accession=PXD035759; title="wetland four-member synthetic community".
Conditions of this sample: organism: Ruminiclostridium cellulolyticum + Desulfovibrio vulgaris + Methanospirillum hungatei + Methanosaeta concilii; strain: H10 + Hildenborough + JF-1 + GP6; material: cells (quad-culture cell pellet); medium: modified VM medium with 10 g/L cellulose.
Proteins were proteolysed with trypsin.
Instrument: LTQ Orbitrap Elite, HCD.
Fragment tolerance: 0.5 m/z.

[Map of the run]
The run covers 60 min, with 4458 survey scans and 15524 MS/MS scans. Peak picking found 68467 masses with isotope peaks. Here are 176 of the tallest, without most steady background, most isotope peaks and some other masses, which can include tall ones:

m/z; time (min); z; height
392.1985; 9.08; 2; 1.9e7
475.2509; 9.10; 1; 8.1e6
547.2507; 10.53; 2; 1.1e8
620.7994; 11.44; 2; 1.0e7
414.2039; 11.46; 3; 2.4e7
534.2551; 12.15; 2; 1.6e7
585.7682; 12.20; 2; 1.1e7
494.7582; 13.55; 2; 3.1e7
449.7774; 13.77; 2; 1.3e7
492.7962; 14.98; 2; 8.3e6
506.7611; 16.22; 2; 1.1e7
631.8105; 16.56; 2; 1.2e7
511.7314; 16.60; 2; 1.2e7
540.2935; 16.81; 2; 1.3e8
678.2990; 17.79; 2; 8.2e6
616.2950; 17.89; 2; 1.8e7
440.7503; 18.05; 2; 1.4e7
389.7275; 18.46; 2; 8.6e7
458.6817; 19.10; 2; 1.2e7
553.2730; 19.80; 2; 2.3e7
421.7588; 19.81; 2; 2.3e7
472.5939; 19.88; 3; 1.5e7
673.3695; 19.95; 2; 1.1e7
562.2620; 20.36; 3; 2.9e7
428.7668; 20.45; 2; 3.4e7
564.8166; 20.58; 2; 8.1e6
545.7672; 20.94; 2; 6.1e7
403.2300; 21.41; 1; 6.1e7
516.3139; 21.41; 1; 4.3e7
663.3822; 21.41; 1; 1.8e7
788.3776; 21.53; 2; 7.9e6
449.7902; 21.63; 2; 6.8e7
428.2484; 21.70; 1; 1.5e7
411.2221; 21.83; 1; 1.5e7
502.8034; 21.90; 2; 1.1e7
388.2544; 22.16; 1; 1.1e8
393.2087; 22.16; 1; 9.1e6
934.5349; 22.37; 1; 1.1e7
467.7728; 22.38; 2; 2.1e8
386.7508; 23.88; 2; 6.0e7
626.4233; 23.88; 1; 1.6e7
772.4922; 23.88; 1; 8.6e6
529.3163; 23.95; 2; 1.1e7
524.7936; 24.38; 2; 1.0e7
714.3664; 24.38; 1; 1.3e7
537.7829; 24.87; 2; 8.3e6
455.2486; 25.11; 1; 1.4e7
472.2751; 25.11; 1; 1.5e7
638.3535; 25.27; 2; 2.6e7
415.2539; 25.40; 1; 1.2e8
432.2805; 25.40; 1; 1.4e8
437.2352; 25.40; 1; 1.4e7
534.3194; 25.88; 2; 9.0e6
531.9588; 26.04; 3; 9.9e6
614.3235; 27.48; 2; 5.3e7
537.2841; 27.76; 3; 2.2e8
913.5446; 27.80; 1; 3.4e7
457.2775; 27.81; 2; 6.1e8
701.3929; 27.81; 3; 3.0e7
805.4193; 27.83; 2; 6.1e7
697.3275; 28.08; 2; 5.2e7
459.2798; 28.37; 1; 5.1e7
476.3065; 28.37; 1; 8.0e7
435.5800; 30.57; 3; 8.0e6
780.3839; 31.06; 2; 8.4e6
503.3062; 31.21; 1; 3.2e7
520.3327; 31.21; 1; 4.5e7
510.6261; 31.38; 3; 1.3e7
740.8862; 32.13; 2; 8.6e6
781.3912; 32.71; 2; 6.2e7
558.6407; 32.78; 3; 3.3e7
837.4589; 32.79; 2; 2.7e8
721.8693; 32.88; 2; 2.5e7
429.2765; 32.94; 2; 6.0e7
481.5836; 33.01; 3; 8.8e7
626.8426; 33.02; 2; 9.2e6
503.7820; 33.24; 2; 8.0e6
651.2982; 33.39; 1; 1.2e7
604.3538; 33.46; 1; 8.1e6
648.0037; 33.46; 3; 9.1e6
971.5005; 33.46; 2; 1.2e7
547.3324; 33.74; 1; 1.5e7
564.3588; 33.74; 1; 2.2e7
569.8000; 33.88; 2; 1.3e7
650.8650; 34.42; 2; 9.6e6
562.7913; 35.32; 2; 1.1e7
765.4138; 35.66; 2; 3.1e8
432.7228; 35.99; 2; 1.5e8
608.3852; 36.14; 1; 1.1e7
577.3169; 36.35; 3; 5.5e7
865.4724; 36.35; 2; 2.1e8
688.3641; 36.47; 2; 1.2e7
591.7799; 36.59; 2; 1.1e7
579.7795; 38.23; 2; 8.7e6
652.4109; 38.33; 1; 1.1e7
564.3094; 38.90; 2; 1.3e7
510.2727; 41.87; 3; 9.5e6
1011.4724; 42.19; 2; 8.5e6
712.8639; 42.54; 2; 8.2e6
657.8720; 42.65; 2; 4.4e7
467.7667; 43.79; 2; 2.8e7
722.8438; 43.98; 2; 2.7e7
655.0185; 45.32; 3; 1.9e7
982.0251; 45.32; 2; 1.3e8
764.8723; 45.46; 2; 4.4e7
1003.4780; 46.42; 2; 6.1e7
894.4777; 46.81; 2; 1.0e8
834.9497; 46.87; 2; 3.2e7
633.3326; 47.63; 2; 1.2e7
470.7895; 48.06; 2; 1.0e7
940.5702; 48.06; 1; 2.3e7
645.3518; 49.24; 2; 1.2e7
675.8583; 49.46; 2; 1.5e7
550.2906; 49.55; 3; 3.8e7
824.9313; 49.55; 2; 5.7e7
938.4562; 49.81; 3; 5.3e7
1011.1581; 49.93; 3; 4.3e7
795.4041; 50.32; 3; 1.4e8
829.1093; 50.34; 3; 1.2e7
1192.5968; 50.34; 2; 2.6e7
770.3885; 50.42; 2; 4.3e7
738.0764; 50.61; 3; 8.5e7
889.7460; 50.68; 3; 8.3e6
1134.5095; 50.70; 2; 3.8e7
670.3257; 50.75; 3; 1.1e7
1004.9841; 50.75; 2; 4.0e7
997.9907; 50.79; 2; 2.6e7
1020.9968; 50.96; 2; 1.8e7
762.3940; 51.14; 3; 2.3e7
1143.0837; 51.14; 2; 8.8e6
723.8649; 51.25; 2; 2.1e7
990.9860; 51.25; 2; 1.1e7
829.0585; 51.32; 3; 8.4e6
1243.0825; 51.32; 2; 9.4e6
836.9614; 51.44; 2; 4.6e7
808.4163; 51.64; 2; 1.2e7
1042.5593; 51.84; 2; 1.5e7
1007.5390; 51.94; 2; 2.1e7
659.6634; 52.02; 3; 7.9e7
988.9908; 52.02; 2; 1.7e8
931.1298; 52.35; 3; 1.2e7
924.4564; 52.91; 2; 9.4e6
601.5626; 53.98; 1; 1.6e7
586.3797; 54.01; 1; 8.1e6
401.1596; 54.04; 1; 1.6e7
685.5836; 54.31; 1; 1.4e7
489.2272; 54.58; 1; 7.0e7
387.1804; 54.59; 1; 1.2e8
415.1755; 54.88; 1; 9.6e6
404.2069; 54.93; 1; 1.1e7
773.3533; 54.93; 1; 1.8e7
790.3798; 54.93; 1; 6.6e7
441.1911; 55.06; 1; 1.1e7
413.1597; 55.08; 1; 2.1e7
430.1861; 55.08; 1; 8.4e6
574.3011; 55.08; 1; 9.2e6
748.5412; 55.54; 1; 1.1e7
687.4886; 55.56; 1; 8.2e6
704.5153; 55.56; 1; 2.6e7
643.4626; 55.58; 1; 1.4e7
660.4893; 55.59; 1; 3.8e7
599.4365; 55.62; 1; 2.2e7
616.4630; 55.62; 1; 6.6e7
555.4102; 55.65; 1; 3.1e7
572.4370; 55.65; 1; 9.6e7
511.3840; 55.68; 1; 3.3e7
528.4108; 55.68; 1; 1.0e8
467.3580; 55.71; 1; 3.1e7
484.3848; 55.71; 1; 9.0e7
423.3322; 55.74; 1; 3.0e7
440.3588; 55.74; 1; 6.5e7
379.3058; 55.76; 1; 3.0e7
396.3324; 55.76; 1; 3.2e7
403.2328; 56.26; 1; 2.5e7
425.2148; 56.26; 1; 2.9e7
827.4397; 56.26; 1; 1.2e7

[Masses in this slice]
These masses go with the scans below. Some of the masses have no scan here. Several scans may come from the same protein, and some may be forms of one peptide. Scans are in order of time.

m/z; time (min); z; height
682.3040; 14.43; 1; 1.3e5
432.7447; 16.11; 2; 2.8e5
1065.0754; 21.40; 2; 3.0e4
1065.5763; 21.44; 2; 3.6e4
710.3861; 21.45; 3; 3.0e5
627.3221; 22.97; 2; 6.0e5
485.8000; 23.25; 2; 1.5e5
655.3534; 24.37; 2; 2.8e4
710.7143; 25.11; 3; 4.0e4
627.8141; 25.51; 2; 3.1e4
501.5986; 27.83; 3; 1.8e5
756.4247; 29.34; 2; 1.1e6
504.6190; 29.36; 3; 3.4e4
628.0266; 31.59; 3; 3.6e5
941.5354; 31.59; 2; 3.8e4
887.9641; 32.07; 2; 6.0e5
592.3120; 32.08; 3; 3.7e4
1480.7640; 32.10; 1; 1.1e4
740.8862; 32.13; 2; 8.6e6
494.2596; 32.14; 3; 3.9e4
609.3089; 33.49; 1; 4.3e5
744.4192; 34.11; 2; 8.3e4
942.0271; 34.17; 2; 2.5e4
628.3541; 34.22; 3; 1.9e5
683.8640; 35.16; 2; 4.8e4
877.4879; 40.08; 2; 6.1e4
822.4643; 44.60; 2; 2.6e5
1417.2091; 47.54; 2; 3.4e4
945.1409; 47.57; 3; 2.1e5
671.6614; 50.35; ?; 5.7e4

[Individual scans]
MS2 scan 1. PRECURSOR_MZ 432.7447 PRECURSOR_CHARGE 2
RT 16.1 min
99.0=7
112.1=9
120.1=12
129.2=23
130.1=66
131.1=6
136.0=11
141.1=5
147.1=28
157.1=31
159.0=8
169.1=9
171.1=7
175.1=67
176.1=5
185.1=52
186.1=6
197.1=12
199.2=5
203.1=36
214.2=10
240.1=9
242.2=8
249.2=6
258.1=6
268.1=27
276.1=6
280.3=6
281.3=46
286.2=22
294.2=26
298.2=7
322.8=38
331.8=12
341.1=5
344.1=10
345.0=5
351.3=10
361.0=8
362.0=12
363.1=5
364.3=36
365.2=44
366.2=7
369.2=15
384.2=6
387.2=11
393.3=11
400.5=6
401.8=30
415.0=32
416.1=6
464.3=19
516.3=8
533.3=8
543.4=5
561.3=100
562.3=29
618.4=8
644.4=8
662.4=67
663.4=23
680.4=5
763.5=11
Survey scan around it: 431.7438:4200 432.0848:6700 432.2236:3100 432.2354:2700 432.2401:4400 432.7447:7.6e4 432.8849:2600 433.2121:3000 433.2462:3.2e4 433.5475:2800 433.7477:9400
Best candidate: TTTPVAFK
Assignment confidence: 99%
Source protein: Cellulosome anchoring protein cohesin region (Ccel_0728, B8I7V0)
Peak labels: y1 at 147.1 | y2 at 294.2 | y3 at 365.2 | y4 at 464.3 | y5 at 561.3 | y5++ at 281.3 | y6 at 662.4 | y6++ at 331.8 | y7 at 763.5 | b2 at 203.1 | y1-H2O at 129.2 | y1-NH3 at 130.1 | y6-H2O at 644.4 | b2-H2O at 185.1 | b3-H2O at 286.2 | a2 at 175.1 | imm. F at 120.1 | y3 M+1 at 366.2 | y5 M+1 at 562.3 | y6 M+1 at 663.4

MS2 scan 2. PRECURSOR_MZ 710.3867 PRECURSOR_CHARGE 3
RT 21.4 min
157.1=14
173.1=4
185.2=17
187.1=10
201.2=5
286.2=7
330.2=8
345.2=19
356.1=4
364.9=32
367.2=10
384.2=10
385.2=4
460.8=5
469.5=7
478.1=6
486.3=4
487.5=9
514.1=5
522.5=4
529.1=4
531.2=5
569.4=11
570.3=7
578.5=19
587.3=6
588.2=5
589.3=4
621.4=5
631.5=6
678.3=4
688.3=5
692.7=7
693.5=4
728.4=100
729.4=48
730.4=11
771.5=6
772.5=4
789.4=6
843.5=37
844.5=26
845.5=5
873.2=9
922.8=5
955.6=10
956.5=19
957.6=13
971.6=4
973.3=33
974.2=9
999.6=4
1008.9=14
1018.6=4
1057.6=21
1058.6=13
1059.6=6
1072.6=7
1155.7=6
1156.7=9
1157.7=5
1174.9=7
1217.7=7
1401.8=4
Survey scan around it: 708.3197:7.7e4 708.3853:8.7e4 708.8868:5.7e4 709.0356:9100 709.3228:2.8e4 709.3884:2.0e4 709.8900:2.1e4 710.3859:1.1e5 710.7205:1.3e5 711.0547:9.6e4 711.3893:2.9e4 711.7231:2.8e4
Best candidate: IATVTKTNGSVTIDPGTQPTK
Assignment confidence: 99%
Source protein: Cellulosome anchoring protein cohesin region (Ccel_0728, B8I7V0)
Peak labels: y3 at 345.2 | y3++ at 173.1 | y6 at 631.5 | y7 at 728.4 | y7++ at 364.9 | y8 at 843.5 | y9 at 956.5 | y10 at 1057.6 | y11 at 1156.7 | y17++ at 873.2 | y18++ at 922.8 | y19++ at 973.3 | y20++ at 1008.9 | b2 at 185.2 | b3 at 286.2 | b5 at 486.3 | b10++ at 487.5 | b11 at 1072.6 | b12++ at 587.3 | b14 at 1401.8 | y20-H2O++ at 999.6 | b4-H2O at 367.2 | b10-H2O at 955.6 | b12-H2O at 1155.7 | b12-H2O++ at 578.5 | y7 M+1 at 729.4 | y9 M+1 at 957.6 | y10 M+1 at 1058.6 | y11 M+1 at 1157.7

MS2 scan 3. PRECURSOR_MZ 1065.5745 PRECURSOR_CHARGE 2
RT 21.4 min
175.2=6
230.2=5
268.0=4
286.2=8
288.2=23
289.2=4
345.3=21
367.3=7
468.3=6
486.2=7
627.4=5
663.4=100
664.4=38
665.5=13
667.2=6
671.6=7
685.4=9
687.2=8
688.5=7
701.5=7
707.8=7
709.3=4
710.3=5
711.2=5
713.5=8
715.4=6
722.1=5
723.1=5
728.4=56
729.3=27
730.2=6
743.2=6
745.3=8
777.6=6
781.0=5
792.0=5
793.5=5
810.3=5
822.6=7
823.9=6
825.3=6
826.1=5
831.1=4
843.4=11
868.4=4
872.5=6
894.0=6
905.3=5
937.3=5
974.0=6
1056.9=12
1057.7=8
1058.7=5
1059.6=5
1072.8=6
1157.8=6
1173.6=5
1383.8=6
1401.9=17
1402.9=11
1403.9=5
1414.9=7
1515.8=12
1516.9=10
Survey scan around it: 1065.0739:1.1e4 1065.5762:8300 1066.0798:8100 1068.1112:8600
Best candidate: IATVTKTNGSVTIDPGTQPTK picked at isotope +1
Assignment confidence: 99%
Source protein: Cellulosome anchoring protein cohesin region (Ccel_0728, B8I7V0)
Peak labels: y3 at 345.3 | y7 at 728.4 | y8 at 843.4 | y14++ at 707.8 | y15 at 1515.8 | y16++ at 822.6 | b3 at 286.2 | b5 at 486.2 | b7 at 715.4 | b11 at 1072.8 | b12 at 1173.6 | b14 at 1401.9 | y2-H2O at 230.2 | b4-H2O at 367.3 | b5-H2O at 468.3 | b9-H2O at 868.4 | b14-H2O at 1383.8 | precursor-NH3++ at 1056.9 | y7 M+1 at 729.3 | b14 M+1 at 1402.9 | y15 M+1 at 1516.9

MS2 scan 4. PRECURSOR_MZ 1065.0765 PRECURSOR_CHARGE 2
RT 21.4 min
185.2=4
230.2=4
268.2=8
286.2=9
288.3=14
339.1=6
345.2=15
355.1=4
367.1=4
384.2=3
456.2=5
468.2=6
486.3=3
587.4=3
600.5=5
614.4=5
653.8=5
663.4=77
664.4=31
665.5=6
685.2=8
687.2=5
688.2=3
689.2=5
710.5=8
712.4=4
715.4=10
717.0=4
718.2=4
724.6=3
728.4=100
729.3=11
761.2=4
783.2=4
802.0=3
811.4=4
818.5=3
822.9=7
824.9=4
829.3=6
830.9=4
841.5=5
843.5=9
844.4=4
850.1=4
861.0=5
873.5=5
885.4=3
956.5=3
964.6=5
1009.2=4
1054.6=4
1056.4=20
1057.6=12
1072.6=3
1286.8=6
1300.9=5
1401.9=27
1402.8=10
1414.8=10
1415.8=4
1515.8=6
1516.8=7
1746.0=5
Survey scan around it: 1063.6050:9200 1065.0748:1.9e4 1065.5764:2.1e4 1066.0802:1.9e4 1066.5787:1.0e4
The same neutral mass as scan 2, in a different charge state and at about the same time. Recurring here: that scan's b5, b11, b12++, b14, y3, y7, y8 and y10.
Best candidate: IATVTKTNGSVTIDPGTQPTK
Assignment confidence: 99%
Source protein: Cellulosome anchoring protein cohesin region (Ccel_0728, B8I7V0)
Peak labels: y3 at 345.2 | y7 at 728.4 | y8 at 843.5 | y10 at 1057.6 | y14 at 1414.8 | y15 at 1515.8 | b2 at 185.2 | b3 at 286.2 | b5 at 486.3 | b7 at 715.4 | b11 at 1072.6 | b12++ at 587.4 | b13 at 1286.8 | b14 at 1401.9 | y2-H2O at 230.2 | y4-NH3 at 456.2 | y7-H2O at 710.5 | b3-H2O at 268.2 | b5-H2O at 468.2 | b8-H2O at 811.4 | b11-H2O at 1054.6 | precursor-H2O++ at 1056.4 | y7 M+1 at 729.3 | y8 M+1 at 844.4 | b14 M+1 at 1402.8 | y14 M+1 at 1415.8 | y15 M+1 at 1516.8

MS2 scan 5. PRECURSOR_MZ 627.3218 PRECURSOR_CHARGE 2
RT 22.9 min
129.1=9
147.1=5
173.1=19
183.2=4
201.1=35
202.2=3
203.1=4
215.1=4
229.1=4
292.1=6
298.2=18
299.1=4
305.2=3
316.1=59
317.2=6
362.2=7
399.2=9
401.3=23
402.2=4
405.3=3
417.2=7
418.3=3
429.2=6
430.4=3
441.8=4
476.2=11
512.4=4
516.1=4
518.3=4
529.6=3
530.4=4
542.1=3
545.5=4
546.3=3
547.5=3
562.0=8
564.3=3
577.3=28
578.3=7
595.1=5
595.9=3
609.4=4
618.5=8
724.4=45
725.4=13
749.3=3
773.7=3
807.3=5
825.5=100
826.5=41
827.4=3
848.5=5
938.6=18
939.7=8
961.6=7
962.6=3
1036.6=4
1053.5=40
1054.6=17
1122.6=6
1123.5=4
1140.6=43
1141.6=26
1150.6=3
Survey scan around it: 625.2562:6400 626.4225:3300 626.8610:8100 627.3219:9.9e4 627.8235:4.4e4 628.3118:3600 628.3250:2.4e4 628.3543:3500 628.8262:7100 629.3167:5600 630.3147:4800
Best candidate: ISDITFTNGSAK
Assignment confidence: 99%
Source protein: Cellulosome anchoring protein cohesin region (Ccel_0728, B8I7V0)
Peak labels: y1 at 147.1 | y3 at 305.2 | y4 at 362.2 | y5 at 476.2 | y6 at 577.3 | y7 at 724.4 | y8 at 825.5 | y9 at 938.6 | y10 at 1053.5 | y11 at 1140.6 | b2 at 201.1 | b3 at 316.1 | b4 at 429.2 | b5 at 530.4 | y1-H2O at 129.1 | y8-H2O at 807.3 | y11-H2O at 1122.6 | y11-H2O++ at 562.0 | b2-H2O at 183.2 | b3-H2O at 298.2 | b5-H2O at 512.4 | a2 at 173.1 | a4 at 401.3 | precursor-H2O++ at 618.5 | y6 M+1 at 578.3 | y7 M+1 at 725.4 | y8 M+1 at 826.5 | y9 M+1 at 939.7 | y10 M+1 at 1054.6 | y11 M+1 at 1141.6

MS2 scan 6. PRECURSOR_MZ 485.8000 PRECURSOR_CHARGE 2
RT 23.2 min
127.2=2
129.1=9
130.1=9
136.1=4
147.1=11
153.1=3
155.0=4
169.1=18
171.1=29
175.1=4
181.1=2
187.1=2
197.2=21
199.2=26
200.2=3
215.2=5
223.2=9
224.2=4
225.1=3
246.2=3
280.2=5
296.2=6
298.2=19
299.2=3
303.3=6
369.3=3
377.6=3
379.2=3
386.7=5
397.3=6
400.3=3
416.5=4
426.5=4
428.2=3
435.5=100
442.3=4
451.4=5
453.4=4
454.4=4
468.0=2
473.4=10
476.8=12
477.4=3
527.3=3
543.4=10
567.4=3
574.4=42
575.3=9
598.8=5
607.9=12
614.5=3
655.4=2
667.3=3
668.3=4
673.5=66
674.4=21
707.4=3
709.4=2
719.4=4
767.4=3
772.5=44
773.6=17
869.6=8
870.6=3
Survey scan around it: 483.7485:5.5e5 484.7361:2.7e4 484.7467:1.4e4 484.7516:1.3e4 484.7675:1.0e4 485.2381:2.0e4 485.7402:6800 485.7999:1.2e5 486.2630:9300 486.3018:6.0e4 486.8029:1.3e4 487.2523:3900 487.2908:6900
Best candidate: TPVVTGLGVK
Assignment confidence: 99%
Source protein: Cellulosome anchoring protein cohesin region (Ccel_0728, B8I7V0)
Peak labels: y1 at 147.1 | y2 at 246.2 | y3 at 303.3 | y4 at 416.5 | y5 at 473.4 | y6 at 574.4 | y7 at 673.5 | y8 at 772.5 | y9 at 869.6 | y9++ at 435.5 | b2 at 199.2 | b3 at 298.2 | b4 at 397.3 | b7 at 668.3 | y1-H2O at 129.1 | y1-NH3 at 130.1 | y7-H2O at 655.4 | b2-H2O at 181.1 | b3-H2O at 280.2 | b4-H2O at 379.2 | b8-H2O at 707.4 | a2 at 171.1 | a4 at 369.3 | precursor-H2O++ at 476.8 | y6 M+1 at 575.3 | y7 M+1 at 674.4 | y8 M+1 at 773.6 | y9 M+1 at 870.6

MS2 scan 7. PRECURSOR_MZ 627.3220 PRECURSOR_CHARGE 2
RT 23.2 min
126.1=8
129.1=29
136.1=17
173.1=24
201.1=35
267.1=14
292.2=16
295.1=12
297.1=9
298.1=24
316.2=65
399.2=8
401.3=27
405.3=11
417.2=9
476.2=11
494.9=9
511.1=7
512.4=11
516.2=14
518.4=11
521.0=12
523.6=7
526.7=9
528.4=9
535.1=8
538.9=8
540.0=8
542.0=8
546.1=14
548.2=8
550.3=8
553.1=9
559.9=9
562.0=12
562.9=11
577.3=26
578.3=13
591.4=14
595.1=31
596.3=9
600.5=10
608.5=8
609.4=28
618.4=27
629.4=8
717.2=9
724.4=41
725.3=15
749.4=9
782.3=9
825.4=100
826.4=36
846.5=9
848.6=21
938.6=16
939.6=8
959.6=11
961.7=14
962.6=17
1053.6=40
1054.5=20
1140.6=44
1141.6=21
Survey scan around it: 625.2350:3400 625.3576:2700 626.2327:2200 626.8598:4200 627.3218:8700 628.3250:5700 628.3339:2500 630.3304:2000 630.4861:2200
Same precursor as scan 5 and at about the same time. Recurring here: that scan's b3, y5, y6, y7, y8, y9, y10 and y11.
Best candidate: ISDITFTNGSAK
Assignment confidence: 99%
Source protein: Cellulosome anchoring protein cohesin region (Ccel_0728, B8I7V0)
Peak labels: y5 at 476.2 | y6 at 577.3 | y7 at 724.4 | y8 at 825.4 | y9 at 938.6 | y10 at 1053.6 | y11 at 1140.6 | b2 at 201.1 | b3 at 316.2 | y1-H2O at 129.1 | b3-H2O at 298.1 | b5-H2O at 512.4 | a2 at 173.1 | a4 at 401.3 | precursor-H2O++ at 618.4 | y6 M+1 at 578.3 | y7 M+1 at 725.3 | y8 M+1 at 826.4 | y9 M+1 at 939.6 | y10 M+1 at 1054.5 | y11 M+1 at 1141.6

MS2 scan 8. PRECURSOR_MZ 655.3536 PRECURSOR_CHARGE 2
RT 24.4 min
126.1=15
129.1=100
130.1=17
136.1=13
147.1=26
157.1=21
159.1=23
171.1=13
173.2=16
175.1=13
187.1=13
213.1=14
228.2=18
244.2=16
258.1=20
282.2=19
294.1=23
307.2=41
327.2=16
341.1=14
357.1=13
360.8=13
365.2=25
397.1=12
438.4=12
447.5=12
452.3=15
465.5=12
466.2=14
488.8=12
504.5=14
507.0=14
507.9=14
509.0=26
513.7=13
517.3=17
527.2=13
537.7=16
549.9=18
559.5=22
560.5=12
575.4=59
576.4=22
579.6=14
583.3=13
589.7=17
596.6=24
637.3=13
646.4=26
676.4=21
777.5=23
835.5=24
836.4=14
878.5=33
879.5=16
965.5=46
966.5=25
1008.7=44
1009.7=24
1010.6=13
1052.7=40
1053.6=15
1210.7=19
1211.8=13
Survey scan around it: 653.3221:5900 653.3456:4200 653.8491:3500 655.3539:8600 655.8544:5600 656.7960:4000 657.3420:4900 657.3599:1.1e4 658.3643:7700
Best candidate: VGTSSTTTPIAFK
Assignment confidence: 99%
Source protein: Cellulosome anchoring protein cohesin region (Ccel_0728, B8I7V0)
Peak labels: y1 at 147.1 | y2 at 294.1 | y3 at 365.2 | y5 at 575.4 | y6 at 676.4 | y7 at 777.5 | y8 at 878.5 | y9 at 965.5 | y10 at 1052.7 | y12 at 1210.7 | b2 at 157.1 | b3 at 258.1 | b4-H2O at 327.2 | a2 at 129.1 | precursor-H2O++ at 646.4 | y5 M+1 at 576.4 | y8 M+1 at 879.5 | y9 M+1 at 966.5 | y10 M+1 at 1053.6 | y12 M+1 at 1211.8

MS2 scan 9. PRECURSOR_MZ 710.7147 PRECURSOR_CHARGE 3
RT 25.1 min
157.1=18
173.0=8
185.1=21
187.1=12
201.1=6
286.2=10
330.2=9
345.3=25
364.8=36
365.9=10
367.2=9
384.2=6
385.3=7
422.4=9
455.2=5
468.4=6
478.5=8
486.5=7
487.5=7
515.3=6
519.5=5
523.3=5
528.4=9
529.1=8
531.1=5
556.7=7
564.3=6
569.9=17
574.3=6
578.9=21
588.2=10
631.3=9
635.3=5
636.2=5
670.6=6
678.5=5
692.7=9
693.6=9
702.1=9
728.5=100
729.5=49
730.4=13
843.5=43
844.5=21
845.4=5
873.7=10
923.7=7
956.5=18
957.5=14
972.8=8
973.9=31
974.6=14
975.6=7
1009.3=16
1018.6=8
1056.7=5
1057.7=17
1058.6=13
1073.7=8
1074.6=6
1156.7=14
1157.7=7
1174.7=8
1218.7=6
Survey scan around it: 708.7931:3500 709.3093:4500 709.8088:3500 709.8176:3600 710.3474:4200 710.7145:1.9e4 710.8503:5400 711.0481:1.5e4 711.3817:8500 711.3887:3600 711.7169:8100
Relative to scan 4, this peptide measures about 0.98 Da heavier. Shared peaks include that scan's b2, b3, y3, y7, y8 and y10.
Best candidate: IATVTKTN[Deamidated]GSVTIDPGTQPTK
Assignment confidence: 90%
Source protein: Cellulosome anchoring protein cohesin region (Ccel_0728, B8I7V0)
Peak labels: y3 at 345.3 | y5 at 574.3 | y6 at 631.3 | y7 at 728.5 | y7++ at 364.8 | y8 at 843.5 | y8++ at 422.4 | y9 at 956.5 | y10 at 1057.7 | y11 at 1156.7 | y17++ at 873.7 | y19++ at 973.9 | y20++ at 1009.3 | b2 at 185.1 | b3 at 286.2 | b4 at 385.3 | b11 at 1073.7 | b12 at 1174.7 | b12++ at 588.2 | b14++ at 702.1 | y11-H2O++ at 569.9 | b4-H2O at 367.2 | b5-H2O at 468.4 | b11-NH3 at 1056.7 | b11-H2O++ at 528.4 | a2 at 157.1 | y11++ or b12-H2O++ at 578.9 | y7 M+1 at 729.5 | y8 M+1 at 844.5 | y9 M+1 at 957.5 | y10 M+1 at 1058.6 | b11 M+1 at 1074.6

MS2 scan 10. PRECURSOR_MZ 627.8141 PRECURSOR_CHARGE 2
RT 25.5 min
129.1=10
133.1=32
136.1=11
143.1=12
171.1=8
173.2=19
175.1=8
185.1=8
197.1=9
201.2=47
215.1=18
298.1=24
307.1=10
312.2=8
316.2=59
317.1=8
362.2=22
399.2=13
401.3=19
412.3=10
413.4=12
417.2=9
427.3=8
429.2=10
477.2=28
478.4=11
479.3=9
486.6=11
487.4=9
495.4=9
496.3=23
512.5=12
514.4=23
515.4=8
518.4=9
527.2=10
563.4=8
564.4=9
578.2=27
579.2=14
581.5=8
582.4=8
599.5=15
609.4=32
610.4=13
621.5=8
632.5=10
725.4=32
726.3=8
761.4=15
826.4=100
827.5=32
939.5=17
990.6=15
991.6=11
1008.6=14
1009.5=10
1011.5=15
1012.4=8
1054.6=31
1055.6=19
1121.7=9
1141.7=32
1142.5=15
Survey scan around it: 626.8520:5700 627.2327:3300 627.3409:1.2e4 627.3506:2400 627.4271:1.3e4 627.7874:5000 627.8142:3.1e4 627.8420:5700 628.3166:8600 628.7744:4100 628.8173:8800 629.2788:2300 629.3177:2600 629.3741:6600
Compared with scan 5, the neutral mass is about 0.98 Da heavier. Recurring here: that scan's b2, b3, b4 and y4.
Best candidate: ISDITFTN[Deamidated]GSAK
Assignment confidence: 99%
Source protein: Cellulosome anchoring protein cohesin region (Ccel_0728, B8I7V0)
Peak labels: y4 at 362.2 | y5 at 477.2 | y6 at 578.2 | y7 at 725.4 | y8 at 826.4 | y9 at 939.5 | y10 at 1054.6 | y11 at 1141.7 | b2 at 201.2 | b3 at 316.2 | b4 at 429.2 | y1-H2O at 129.1 | b3-H2O at 298.1 | a2 at 173.2 | a4 at 401.3 | y5 M+1 at 478.4 | y7 M+1 at 726.3 | y8 M+1 at 827.5 | y10 M+1 at 1055.6 | y11 M+1 at 1142.5

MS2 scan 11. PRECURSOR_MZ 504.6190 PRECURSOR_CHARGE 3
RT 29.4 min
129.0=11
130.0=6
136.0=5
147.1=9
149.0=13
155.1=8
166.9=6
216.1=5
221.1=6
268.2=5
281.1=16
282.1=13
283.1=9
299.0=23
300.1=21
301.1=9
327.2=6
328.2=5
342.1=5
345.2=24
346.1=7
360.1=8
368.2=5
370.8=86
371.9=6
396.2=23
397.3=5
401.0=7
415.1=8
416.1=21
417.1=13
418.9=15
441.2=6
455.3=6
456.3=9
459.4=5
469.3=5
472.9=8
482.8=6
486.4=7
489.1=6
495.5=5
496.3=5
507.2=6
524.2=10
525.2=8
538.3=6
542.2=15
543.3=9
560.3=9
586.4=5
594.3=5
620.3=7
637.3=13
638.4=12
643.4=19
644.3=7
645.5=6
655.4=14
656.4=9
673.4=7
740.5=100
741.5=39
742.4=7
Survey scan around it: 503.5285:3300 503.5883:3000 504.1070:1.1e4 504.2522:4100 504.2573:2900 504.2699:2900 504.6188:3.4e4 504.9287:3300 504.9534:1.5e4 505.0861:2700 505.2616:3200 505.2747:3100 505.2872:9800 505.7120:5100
Best candidate: TNGSVTIVPGIQPTK
Assignment confidence: 99%
Source protein: Cellulosome anchoring protein cohesin region (Ccel_0728, B8I7V0)
Peak labels: y1 at 147.1 | y3 at 345.2 | y5 at 586.4 | y6 at 643.4 | y7 at 740.5 | y7++ at 370.8 | y12++ at 620.3 | b2 at 216.1 | b4 at 360.1 | b5 at 459.4 | b6 at 560.3 | b7 at 673.4 | y3-H2O at 327.2 | y4-NH3 at 456.3 | b6-H2O at 542.2 | b7-H2O at 655.4 | y6 M+1 at 644.3 | y7 M+1 at 741.5

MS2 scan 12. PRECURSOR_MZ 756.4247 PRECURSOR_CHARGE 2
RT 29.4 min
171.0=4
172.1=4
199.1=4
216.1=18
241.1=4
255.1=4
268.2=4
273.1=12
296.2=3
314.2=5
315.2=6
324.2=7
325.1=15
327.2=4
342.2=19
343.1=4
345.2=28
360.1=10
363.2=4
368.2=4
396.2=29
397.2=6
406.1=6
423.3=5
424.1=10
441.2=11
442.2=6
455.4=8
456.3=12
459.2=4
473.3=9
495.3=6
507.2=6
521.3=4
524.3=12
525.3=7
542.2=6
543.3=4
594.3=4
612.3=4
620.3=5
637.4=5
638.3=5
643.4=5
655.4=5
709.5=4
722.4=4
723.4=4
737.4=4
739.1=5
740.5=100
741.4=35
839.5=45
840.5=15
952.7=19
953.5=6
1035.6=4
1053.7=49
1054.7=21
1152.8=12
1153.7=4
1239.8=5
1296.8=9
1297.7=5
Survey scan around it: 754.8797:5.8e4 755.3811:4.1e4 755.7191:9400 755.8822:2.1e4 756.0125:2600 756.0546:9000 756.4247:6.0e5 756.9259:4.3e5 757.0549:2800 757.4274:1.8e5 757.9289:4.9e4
Same neutral mass as scan 11, at another charge and at about the same time. Shared peaks include scan 11's b2, b4, b5, y3, y6 and y7.
Best candidate: TNGSVTIVPGIQPTK
Assignment confidence: 99%
Source protein: Cellulosome anchoring protein cohesin region (Ccel_0728, B8I7V0)
Peak labels: y3 at 345.2 | y4 at 473.3 | y6 at 643.4 | y7 at 740.5 | y8 at 839.5 | y9 at 952.7 | y10 at 1053.7 | y11 at 1152.8 | y12 at 1239.8 | y13 at 1296.8 | b2 at 216.1 | b3 at 273.1 | b4 at 360.1 | b5 at 459.2 | y3-H2O at 327.2 | y4-H2O at 455.4 | y4-NH3 at 456.3 | y7-H2O at 722.4 | y7-NH3 at 723.4 | y10-H2O at 1035.6 | b2-NH3 at 199.1 | b3-H2O at 255.1 | b4-H2O at 342.2 | b5-H2O at 441.2 | b6-H2O at 542.2 | b7-H2O at 655.4 | y7 M+1 at 741.4 | y8 M+1 at 840.5 | y9 M+1 at 953.5 | y10 M+1 at 1054.7 | y11 M+1 at 1153.7 | y13 M+1 at 1297.7

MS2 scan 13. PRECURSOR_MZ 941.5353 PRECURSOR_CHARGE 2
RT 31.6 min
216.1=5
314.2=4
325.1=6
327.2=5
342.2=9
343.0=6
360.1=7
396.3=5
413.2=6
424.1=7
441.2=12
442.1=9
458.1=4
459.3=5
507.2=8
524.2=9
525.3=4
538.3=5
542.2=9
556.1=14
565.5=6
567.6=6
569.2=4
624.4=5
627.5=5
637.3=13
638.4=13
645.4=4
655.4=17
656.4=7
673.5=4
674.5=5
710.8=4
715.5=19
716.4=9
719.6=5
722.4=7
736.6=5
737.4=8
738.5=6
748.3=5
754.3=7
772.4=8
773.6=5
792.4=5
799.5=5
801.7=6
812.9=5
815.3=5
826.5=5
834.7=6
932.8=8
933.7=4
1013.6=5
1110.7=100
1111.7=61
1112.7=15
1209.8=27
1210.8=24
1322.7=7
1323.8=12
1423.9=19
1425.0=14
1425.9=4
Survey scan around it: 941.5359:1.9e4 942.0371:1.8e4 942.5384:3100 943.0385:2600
Relative to scan 11, the neutral mass is about 370.22 Da heavier. Recurring here: scan 11's b2, b4, b5 and b7. Shifted by that mass, divided by the ion's charge: that scan's y3 to 715.5 (y6 here), y6 to 1013.6 (y9 here), y7 to 1110.7 (y10 here), y7++ to 556.1 (y10++ here).
Best candidate: TNGSVTIVPGIQPTKELK
Assignment confidence: 90%
Source protein: Cellulosome anchoring protein cohesin region (Ccel_0728, B8I7V0)
Peak labels: y6 at 715.5 | y9 at 1013.6 | y10 at 1110.7 | y10++ at 556.1 | y11 at 1209.8 | y12 at 1322.7 | y13 at 1423.9 | b2 at 216.1 | b4 at 360.1 | b5 at 459.3 | b7 at 673.5 | b8 at 772.4 | y7-NH3 at 826.5 | b4-H2O at 342.2 | b5-H2O at 441.2 | b6-H2O at 542.2 | b7-H2O at 655.4 | a7 at 645.4 | y6 M+1 at 716.4 | y10 M+1 at 1111.7 | y11 M+1 at 1210.8 | y13 M+1 at 1425.0

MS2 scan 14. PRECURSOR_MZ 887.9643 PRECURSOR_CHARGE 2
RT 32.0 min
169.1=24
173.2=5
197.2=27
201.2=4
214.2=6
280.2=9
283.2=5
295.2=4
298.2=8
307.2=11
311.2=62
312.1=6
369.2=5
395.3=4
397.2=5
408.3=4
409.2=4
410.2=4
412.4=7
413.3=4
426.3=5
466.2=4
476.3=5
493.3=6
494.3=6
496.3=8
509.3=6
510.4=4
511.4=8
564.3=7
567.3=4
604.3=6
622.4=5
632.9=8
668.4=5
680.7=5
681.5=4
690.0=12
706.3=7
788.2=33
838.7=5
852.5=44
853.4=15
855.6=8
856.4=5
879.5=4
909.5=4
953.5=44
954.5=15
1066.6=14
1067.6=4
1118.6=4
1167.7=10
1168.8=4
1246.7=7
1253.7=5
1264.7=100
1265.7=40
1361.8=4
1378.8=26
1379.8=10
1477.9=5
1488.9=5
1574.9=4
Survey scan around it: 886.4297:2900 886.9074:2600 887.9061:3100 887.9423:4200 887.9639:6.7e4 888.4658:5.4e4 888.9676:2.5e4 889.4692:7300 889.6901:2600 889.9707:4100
Best candidate: VTPVNPTITPSTASFDK
Assignment confidence: 99%
Source protein: Cellulosome anchoring protein cohesin region (Ccel_0728, B8I7V0)
Peak labels: y4 at 496.3 | y5 at 567.3 | y6 at 668.4 | y8 at 852.5 | y9 at 953.5 | y10 at 1066.6 | y11 at 1167.7 | y12 at 1264.7 | y12++ at 632.9 | y13 at 1378.8 | y13++ at 690.0 | y14 at 1477.9 | y15 at 1574.9 | y15++ at 788.2 | y16++ at 838.7 | b2 at 201.2 | b3 at 298.2 | b4 at 397.2 | b5 at 511.4 | y12-H2O at 1246.7 | y13-NH3 at 1361.8 | b3-H2O at 280.2 | b5-H2O at 493.3 | a2 at 173.2 | y8 M+1 at 853.4 | y9 M+1 at 954.5 | y10 M+1 at 1067.6 | y11 M+1 at 1168.8 | y12 M+1 at 1265.7 | y13 M+1 at 1379.8

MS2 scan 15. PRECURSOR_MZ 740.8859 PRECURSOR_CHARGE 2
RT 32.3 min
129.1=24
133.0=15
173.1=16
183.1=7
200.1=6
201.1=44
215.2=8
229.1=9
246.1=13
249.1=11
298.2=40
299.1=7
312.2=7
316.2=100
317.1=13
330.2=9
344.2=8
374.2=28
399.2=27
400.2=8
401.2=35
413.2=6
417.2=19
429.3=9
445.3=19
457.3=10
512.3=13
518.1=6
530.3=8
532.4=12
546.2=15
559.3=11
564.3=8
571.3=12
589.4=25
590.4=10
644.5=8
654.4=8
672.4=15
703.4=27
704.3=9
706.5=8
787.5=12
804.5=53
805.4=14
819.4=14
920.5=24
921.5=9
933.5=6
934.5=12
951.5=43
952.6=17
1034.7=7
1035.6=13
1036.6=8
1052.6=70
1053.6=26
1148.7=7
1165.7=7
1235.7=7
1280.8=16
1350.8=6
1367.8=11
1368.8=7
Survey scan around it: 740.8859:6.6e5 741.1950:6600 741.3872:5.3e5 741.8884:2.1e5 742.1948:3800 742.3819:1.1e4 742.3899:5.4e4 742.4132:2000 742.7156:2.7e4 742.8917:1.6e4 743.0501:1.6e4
Relative to scan 7, the neutral mass is about 227.13 Da heavier. Recurring here: that scan's b2 and b3. Moved by the same mass: that scan's y5 to 703.4 (y7 here), y6 to 804.5 (y8 here), y7 to 951.5 (y9 here), y8 to 1052.6 (y10 here), y9 to 1165.7 (y11 here).
Best candidate: ISDITFTNGSAKLN
Assignment confidence: 99%
Source protein: Cellulosome anchoring protein cohesin region (Ccel_0728, B8I7V0)
Peak labels: y1 at 133.0 | y2 at 246.1 | y3 at 374.2 | y4 at 445.3 | y5 at 532.4 | y6 at 589.4 | y7 at 703.4 | y8 at 804.5 | y9 at 951.5 | y10 at 1052.6 | y11 at 1165.7 | y12 at 1280.8 | y13 at 1367.8 | b2 at 201.1 | b3 at 316.2 | b4 at 429.3 | b5 at 530.3 | b12 at 1235.7 | y2-NH3 at 229.1 | y6-H2O at 571.3 | y8-NH3 at 787.5 | y9-H2O at 933.5 | y9-NH3 at 934.5 | y10-H2O at 1034.7 | y10-NH3 at 1035.6 | y11-NH3 at 1148.7 | y13-NH3 at 1350.8 | b2-H2O at 183.1 | b3-H2O at 298.2 | b5-H2O at 512.3 | a2 at 173.1 | a4 at 401.2 | y6 M+1 at 590.4 | y7 M+1 at 704.3 | y8 M+1 at 805.4 | y9 M+1 at 952.6 | y10 M+1 at 1053.6 | y13 M+1 at 1368.8

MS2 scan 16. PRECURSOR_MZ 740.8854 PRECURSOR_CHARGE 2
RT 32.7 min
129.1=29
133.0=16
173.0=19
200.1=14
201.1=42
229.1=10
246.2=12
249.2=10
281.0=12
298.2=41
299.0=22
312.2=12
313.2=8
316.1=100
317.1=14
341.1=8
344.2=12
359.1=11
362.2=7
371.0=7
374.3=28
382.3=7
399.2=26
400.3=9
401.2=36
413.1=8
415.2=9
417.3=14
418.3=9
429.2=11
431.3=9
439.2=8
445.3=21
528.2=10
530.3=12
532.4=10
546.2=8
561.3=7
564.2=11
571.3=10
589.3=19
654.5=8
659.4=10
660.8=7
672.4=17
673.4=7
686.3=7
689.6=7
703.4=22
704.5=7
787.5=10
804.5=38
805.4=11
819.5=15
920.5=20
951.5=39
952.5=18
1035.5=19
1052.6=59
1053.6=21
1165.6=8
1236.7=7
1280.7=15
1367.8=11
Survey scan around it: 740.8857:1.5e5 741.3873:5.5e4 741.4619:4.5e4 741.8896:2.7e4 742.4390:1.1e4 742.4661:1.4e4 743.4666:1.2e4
The same precursor as scan 15 and at about the same time. Shared peaks include scan 15's y6, y7, y8, y9, y10, y11, y12 and y13.
Best candidate: ISDITFTNGSAKLN
Assignment confidence: 99%
Source protein: Cellulosome anchoring protein cohesin region (Ccel_0728, B8I7V0)
Peak labels: y1 at 133.0 | y2 at 246.2 | y3 at 374.3 | y4 at 445.3 | y5 at 532.4 | y6 at 589.3 | y7 at 703.4 | y8 at 804.5 | y9 at 951.5 | y10 at 1052.6 | y11 at 1165.6 | y12 at 1280.7 | y13 at 1367.8 | b2 at 201.1 | b3 at 316.1 | b4 at 429.2 | b5 at 530.3 | y2-NH3 at 229.1 | y6-H2O at 571.3 | y7-NH3 at 686.3 | y8-NH3 at 787.5 | y10-NH3 at 1035.5 | b3-H2O at 298.2 | b6-H2O at 659.4 | a2 at 173.0 | a4 at 401.2 | y7 M+1 at 704.5 | y8 M+1 at 805.4 | y9 M+1 at 952.5 | y10 M+1 at 1053.6

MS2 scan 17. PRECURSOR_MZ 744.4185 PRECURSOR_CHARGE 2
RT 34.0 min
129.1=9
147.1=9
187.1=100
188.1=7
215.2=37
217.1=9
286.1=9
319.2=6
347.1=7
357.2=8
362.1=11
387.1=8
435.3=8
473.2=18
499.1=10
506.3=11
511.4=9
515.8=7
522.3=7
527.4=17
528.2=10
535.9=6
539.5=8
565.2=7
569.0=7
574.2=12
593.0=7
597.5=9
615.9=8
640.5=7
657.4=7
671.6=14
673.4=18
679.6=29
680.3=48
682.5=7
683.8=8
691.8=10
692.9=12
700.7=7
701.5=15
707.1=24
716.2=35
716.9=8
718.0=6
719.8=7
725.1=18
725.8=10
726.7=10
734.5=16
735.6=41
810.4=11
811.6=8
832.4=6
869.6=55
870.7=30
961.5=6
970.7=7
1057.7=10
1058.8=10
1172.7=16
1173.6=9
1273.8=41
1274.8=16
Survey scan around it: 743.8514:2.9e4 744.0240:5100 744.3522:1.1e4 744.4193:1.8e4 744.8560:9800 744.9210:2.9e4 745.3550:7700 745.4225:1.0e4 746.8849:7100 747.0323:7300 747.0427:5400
Against scan 6, this peptide measures about 517.24 Da heavier. Shared peaks include that scan's y1, y5, y6, y7, y9 and y9++. Moved by the same mass: that scan's b2 to 716.2 (b7 here).
Best candidate: TITDSTPVVTGLGVK
Assignment confidence: 99%
Source protein: Cellulosome anchoring protein cohesin region (Ccel_0728, B8I7V0)
Peak labels: y1 at 147.1 | y5 at 473.2 | y6 at 574.2 | y7 at 673.4 | y8++ at 387.1 | y9 at 869.6 | y9++ at 435.3 | y10 at 970.7 | y11 at 1057.7 | y12 at 1172.7 | y13 at 1273.8 | b2 at 215.2 | b7 at 716.2 | y1-H2O at 129.1 | y3-NH3 at 286.1 | a2 at 187.1 | precursor-H2O++ at 735.6 | y9 M+1 at 870.7 | y12 M+1 at 1173.6 | y13 M+1 at 1274.8

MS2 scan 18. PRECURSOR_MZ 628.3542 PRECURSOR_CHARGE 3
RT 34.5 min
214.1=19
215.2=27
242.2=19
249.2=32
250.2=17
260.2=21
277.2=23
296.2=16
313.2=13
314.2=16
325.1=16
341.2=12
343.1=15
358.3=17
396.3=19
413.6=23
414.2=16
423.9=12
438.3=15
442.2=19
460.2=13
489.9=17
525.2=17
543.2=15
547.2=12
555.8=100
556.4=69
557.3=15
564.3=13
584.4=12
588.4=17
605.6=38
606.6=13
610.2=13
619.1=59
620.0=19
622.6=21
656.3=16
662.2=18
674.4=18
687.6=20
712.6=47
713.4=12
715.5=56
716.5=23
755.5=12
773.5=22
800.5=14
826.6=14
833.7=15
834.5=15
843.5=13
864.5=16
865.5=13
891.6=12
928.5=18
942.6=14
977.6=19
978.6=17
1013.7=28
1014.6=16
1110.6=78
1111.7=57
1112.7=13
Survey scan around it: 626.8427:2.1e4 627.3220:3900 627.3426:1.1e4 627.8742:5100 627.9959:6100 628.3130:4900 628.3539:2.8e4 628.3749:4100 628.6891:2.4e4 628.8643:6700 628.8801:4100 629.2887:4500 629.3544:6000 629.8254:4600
Against scan 13, this peptide measures about 0.98 Da heavier. Shared peaks include that scan's y6, y9, y10 and y10++.
Best candidate: TN[Deamidated]GSVTIVPGIQPTKELK
Assignment confidence: 90%
Source protein: Cellulosome anchoring protein cohesin region (Ccel_0728, B8I7V0)
Peak labels: y2 at 260.2 | y6 at 715.5 | y7 at 843.5 | y9 at 1013.7 | y10 at 1110.6 | y10++ at 555.8 | y11++ at 605.6 | y12++ at 662.2 | y13++ at 712.6 | y17++ at 891.6 | b5 at 460.2 | b7 at 674.4 | b8 at 773.5 | y2-H2O at 242.2 | b4-H2O at 343.1 | b7-H2O at 656.3 | b8-H2O at 755.5 | precursor-H2O+++ at 622.6 | y6 M+1 at 716.5 | y9 M+1 at 1014.6 | y10 M+1 at 1111.7

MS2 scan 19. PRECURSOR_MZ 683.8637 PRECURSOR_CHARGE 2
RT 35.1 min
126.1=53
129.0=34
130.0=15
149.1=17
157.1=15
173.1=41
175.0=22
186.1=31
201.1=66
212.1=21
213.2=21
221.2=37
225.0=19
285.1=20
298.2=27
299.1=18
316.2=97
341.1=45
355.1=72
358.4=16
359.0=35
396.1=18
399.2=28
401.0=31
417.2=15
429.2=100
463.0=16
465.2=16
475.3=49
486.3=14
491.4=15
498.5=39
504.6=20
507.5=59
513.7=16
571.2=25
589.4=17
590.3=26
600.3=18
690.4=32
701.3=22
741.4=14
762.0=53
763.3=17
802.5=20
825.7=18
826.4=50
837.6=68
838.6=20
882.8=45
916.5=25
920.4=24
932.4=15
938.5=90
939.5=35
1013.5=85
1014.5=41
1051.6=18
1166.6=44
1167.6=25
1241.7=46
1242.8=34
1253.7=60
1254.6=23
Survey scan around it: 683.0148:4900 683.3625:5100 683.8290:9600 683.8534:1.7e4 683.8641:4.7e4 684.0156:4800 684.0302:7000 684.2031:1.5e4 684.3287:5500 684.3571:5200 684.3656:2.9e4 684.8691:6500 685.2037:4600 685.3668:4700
Against scan 7, this peptide measures about 113.08 Da heavier. Recurring here: that scan's b2 and b3. Shifted by that mass: that scan's y5 to 589.4 (y6 here), y6 to 690.4 (y7 here), y7 to 837.6 (y8 here), y8 to 938.5 (y9 here), y9 to 1051.6 (y10 here).
Best candidate: ISDITFTNGSAKL
Assignment confidence: 99%
Source protein: Cellulosome anchoring protein cohesin region (Ccel_0728, B8I7V0)
Peak labels: y5 at 475.3 | y6 at 589.4 | y7 at 690.4 | y8 at 837.6 | y9 at 938.5 | y10 at 1051.6 | y11 at 1166.6 | y12 at 1253.7 | b2 at 201.1 | b3 at 316.2 | b4 at 429.2 | y6-H2O at 571.2 | y9-H2O at 920.4 | b3-H2O at 298.2 | b9-NH3 at 932.4 | a2 at 173.1 | y8 M+1 at 838.6 | y9 M+1 at 939.5 | y11 M+1 at 1167.6 | y12 M+1 at 1254.6

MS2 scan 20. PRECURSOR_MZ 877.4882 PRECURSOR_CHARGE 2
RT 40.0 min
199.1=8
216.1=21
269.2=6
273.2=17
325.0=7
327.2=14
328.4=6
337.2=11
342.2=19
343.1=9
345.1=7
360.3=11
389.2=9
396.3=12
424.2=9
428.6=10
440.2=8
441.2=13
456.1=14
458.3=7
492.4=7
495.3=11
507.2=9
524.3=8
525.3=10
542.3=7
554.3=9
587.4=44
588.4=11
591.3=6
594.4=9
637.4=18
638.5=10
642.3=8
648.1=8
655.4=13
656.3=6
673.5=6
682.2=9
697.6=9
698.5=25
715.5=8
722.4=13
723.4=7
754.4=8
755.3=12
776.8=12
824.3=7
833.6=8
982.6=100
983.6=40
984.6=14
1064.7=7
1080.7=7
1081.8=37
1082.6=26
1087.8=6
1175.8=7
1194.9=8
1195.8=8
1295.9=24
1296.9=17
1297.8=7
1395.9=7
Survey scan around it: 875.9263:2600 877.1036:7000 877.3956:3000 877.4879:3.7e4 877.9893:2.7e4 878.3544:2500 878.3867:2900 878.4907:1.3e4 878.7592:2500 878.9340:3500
Relative to scan 13, the neutral mass is about 128.09 Da lighter. Recurring here: that scan's b2, b4 and b7. Shifted by that mass: that scan's y6 to 587.4 (y5 here), y10 to 982.6 (y9 here), y11 to 1081.8 (y10 here), y12 to 1194.9 (y11 here), y13 to 1295.9 (y12 here).
Best candidate: TNGSVTIVPGIQPTKEL
Assignment confidence: 99%
Source protein: Cellulosome anchoring protein cohesin region (Ccel_0728, B8I7V0)
Peak labels: y3 at 389.2 | y5 at 587.4 | y6 at 715.5 | y9 at 982.6 | y10 at 1081.8 | y11 at 1194.9 | y12 at 1295.9 | b2 at 216.1 | b3 at 273.2 | b4 at 360.3 | b7 at 673.5 | y10-NH3 at 1064.7 | b2-NH3 at 199.1 | b4-H2O at 342.2 | b5-H2O at 441.2 | b6-H2O at 542.3 | b7-H2O at 655.4 | y5 M+1 at 588.4 | y9 M+1 at 983.6 | y10 M+1 at 1082.6 | y12 M+1 at 1296.9

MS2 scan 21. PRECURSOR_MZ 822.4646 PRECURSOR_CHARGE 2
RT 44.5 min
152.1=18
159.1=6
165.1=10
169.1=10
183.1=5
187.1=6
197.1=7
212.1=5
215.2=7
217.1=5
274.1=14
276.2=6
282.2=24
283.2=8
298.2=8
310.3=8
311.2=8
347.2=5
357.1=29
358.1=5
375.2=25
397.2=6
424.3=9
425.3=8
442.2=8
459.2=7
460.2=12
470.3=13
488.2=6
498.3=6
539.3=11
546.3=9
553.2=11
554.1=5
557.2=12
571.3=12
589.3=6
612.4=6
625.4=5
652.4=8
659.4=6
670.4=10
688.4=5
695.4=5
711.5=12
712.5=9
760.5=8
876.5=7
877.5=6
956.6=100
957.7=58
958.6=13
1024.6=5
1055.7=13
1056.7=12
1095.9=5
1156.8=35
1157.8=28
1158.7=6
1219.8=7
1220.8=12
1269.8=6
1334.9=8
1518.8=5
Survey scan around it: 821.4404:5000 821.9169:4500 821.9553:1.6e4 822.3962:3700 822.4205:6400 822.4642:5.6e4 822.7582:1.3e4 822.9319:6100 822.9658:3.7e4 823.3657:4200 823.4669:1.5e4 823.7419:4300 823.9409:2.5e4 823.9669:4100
Best candidate: TGDTITVPVTLSNVVK
Assignment confidence: 99%
Source protein: Cellulosome anchoring protein cohesin region (Ccel_0728, B8I7V0)
Peak labels: y4 at 459.2 | y5 at 546.3 | y6 at 659.4 | y7 at 760.5 | y9 at 956.6 | y10 at 1055.7 | y11 at 1156.8 | y12 at 1269.8 | b2 at 159.1 | b3 at 274.1 | b4 at 375.2 | b5 at 488.2 | b6 at 589.3 | b7 at 688.4 | y4-NH3 at 442.2 | b4-H2O at 357.1 | b5-H2O at 470.3 | b6-H2O at 571.3 | b7-H2O at 670.4 | a4 at 347.2 | a5 at 460.2 | y9 M+1 at 957.7 | y11 M+1 at 1157.8

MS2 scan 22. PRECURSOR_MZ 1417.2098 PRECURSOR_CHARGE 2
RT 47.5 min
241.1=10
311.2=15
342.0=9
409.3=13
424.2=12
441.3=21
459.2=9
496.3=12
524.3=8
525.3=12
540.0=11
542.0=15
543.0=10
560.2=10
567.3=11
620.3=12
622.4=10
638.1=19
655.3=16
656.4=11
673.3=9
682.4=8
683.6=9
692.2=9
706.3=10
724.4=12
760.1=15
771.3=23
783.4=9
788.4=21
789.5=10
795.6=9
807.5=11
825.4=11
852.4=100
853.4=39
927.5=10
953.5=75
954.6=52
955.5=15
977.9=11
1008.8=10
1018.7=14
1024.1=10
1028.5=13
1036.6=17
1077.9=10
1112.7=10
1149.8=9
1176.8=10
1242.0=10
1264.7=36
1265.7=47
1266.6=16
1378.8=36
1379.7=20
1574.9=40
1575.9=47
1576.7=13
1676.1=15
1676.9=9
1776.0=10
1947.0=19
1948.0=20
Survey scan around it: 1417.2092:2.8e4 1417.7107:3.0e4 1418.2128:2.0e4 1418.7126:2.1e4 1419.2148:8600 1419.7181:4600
Relative to scan 14, this peptide measures about 1058.49 Da heavier. Recurring here: that scan's y4, y5, y8, y9, y12, y13 and y15.
Best candidate: TNGSVTIDVGDVTPVNPTITPSTASFDK
Assignment confidence: 99%
Source protein: Cellulosome anchoring protein cohesin region (Ccel_0728, B8I7V0)
Peak labels: y3 at 409.3 | y4 at 496.3 | y5 at 567.3 | y8 at 852.4 | y9 at 953.5 | y12 at 1264.7 | y13 at 1378.8 | y15 at 1574.9 | y19 at 1947.0 | b5 at 459.2 | b8 at 788.4 | b5-H2O at 441.3 | b7-H2O at 655.3 | b8-NH3 at 771.3 | b10-NH3 at 927.5 | b8 M+1 at 789.5 | y8 M+1 at 853.4 | y9 M+1 at 954.6 | y13 M+1 at 1379.7 | y15 M+1 at 1575.9 | y19 M+1 at 1948.0

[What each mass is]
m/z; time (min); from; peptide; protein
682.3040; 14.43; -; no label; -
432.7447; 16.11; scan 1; TTTPVAFK; Cellulosome anchoring protein cohesin region (B8I7V0)
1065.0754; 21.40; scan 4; IATVTKTNGSVTIDPGTQPTK; Cellulosome anchoring protein cohesin region (B8I7V0)
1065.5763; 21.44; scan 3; IATVTKTNGSVTIDPGTQPTK picked at isotope +1; Cellulosome anchoring protein cohesin region (B8I7V0)
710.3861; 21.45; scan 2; IATVTKTNGSVTIDPGTQPTK; Cellulosome anchoring protein cohesin region (B8I7V0)
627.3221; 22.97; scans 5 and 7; ISDITFTNGSAK; Cellulosome anchoring protein cohesin region (B8I7V0)
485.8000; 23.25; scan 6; TPVVTGLGVK; Cellulosome anchoring protein cohesin region (B8I7V0)
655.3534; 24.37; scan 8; VGTSSTTTPIAFK; Cellulosome anchoring protein cohesin region (B8I7V0)
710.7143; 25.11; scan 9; IATVTKTN[Deamidated]GSVTIDPGTQPTK; Cellulosome anchoring protein cohesin region (B8I7V0)
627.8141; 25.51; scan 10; ISDITFTN[Deamidated]GSAK; Cellulosome anchoring protein cohesin region (B8I7V0)
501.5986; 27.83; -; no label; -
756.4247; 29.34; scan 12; TNGSVTIVPGIQPTK; Cellulosome anchoring protein cohesin region (B8I7V0)
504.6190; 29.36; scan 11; TNGSVTIVPGIQPTK; Cellulosome anchoring protein cohesin region (B8I7V0)
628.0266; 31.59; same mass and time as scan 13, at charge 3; TNGSVTIVPGIQPTKELK; Cellulosome anchoring protein cohesin region (B8I7V0)
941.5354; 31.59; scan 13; TNGSVTIVPGIQPTKELK; Cellulosome anchoring protein cohesin region (B8I7V0)
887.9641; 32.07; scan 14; VTPVNPTITPSTASFDK; Cellulosome anchoring protein cohesin region (B8I7V0)
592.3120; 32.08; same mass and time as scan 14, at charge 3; VTPVNPTITPSTASFDK; Cellulosome anchoring protein cohesin region (B8I7V0)
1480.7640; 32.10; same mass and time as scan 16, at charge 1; ISDITFTNGSAKLN; Cellulosome anchoring protein cohesin region (B8I7V0)
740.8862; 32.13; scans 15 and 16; ISDITFTNGSAKLN; Cellulosome anchoring protein cohesin region (B8I7V0)
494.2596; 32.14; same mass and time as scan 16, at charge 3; ISDITFTNGSAKLN; Cellulosome anchoring protein cohesin region (B8I7V0)
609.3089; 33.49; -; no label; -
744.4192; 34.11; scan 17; TITDSTPVVTGLGVK; Cellulosome anchoring protein cohesin region (B8I7V0)
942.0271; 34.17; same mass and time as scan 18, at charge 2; TN[Deamidated]GSVTIVPGIQPTKELK; Cellulosome anchoring protein cohesin region (B8I7V0)
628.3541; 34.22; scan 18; TN[Deamidated]GSVTIVPGIQPTKELK; Cellulosome anchoring protein cohesin region (B8I7V0)
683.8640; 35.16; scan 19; ISDITFTNGSAKL; Cellulosome anchoring protein cohesin region (B8I7V0)
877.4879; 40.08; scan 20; TNGSVTIVPGIQPTKEL; Cellulosome anchoring protein cohesin region (B8I7V0)
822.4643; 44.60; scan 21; TGDTITVPVTLSNVVK; Cellulosome anchoring protein cohesin region (B8I7V0)
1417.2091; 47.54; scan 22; TNGSVTIDVGDVTPVNPTITPSTASFDK; Cellulosome anchoring protein cohesin region (B8I7V0)
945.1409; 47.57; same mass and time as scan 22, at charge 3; TNGSVTIDVGDVTPVNPTITPSTASFDK; Cellulosome anchoring protein cohesin region (B8I7V0)
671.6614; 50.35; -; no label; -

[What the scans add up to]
- Scans 1, 2, 3, 4, 5, 6, 7, 8, 9, 10, 11, 12, 13, 14, 15, 16, 17, 18, 19, 20, 21 and 22: 14 peptides of Cellulosome anchoring protein cohesin region (Ccel_0728, B8I7V0). These scans cover residues 560-580, 860-877, 1275-1282, 1301-1328, 1396-1410, 1418-1433, 1508-1520 and 1533-1546 of its 1546 residues.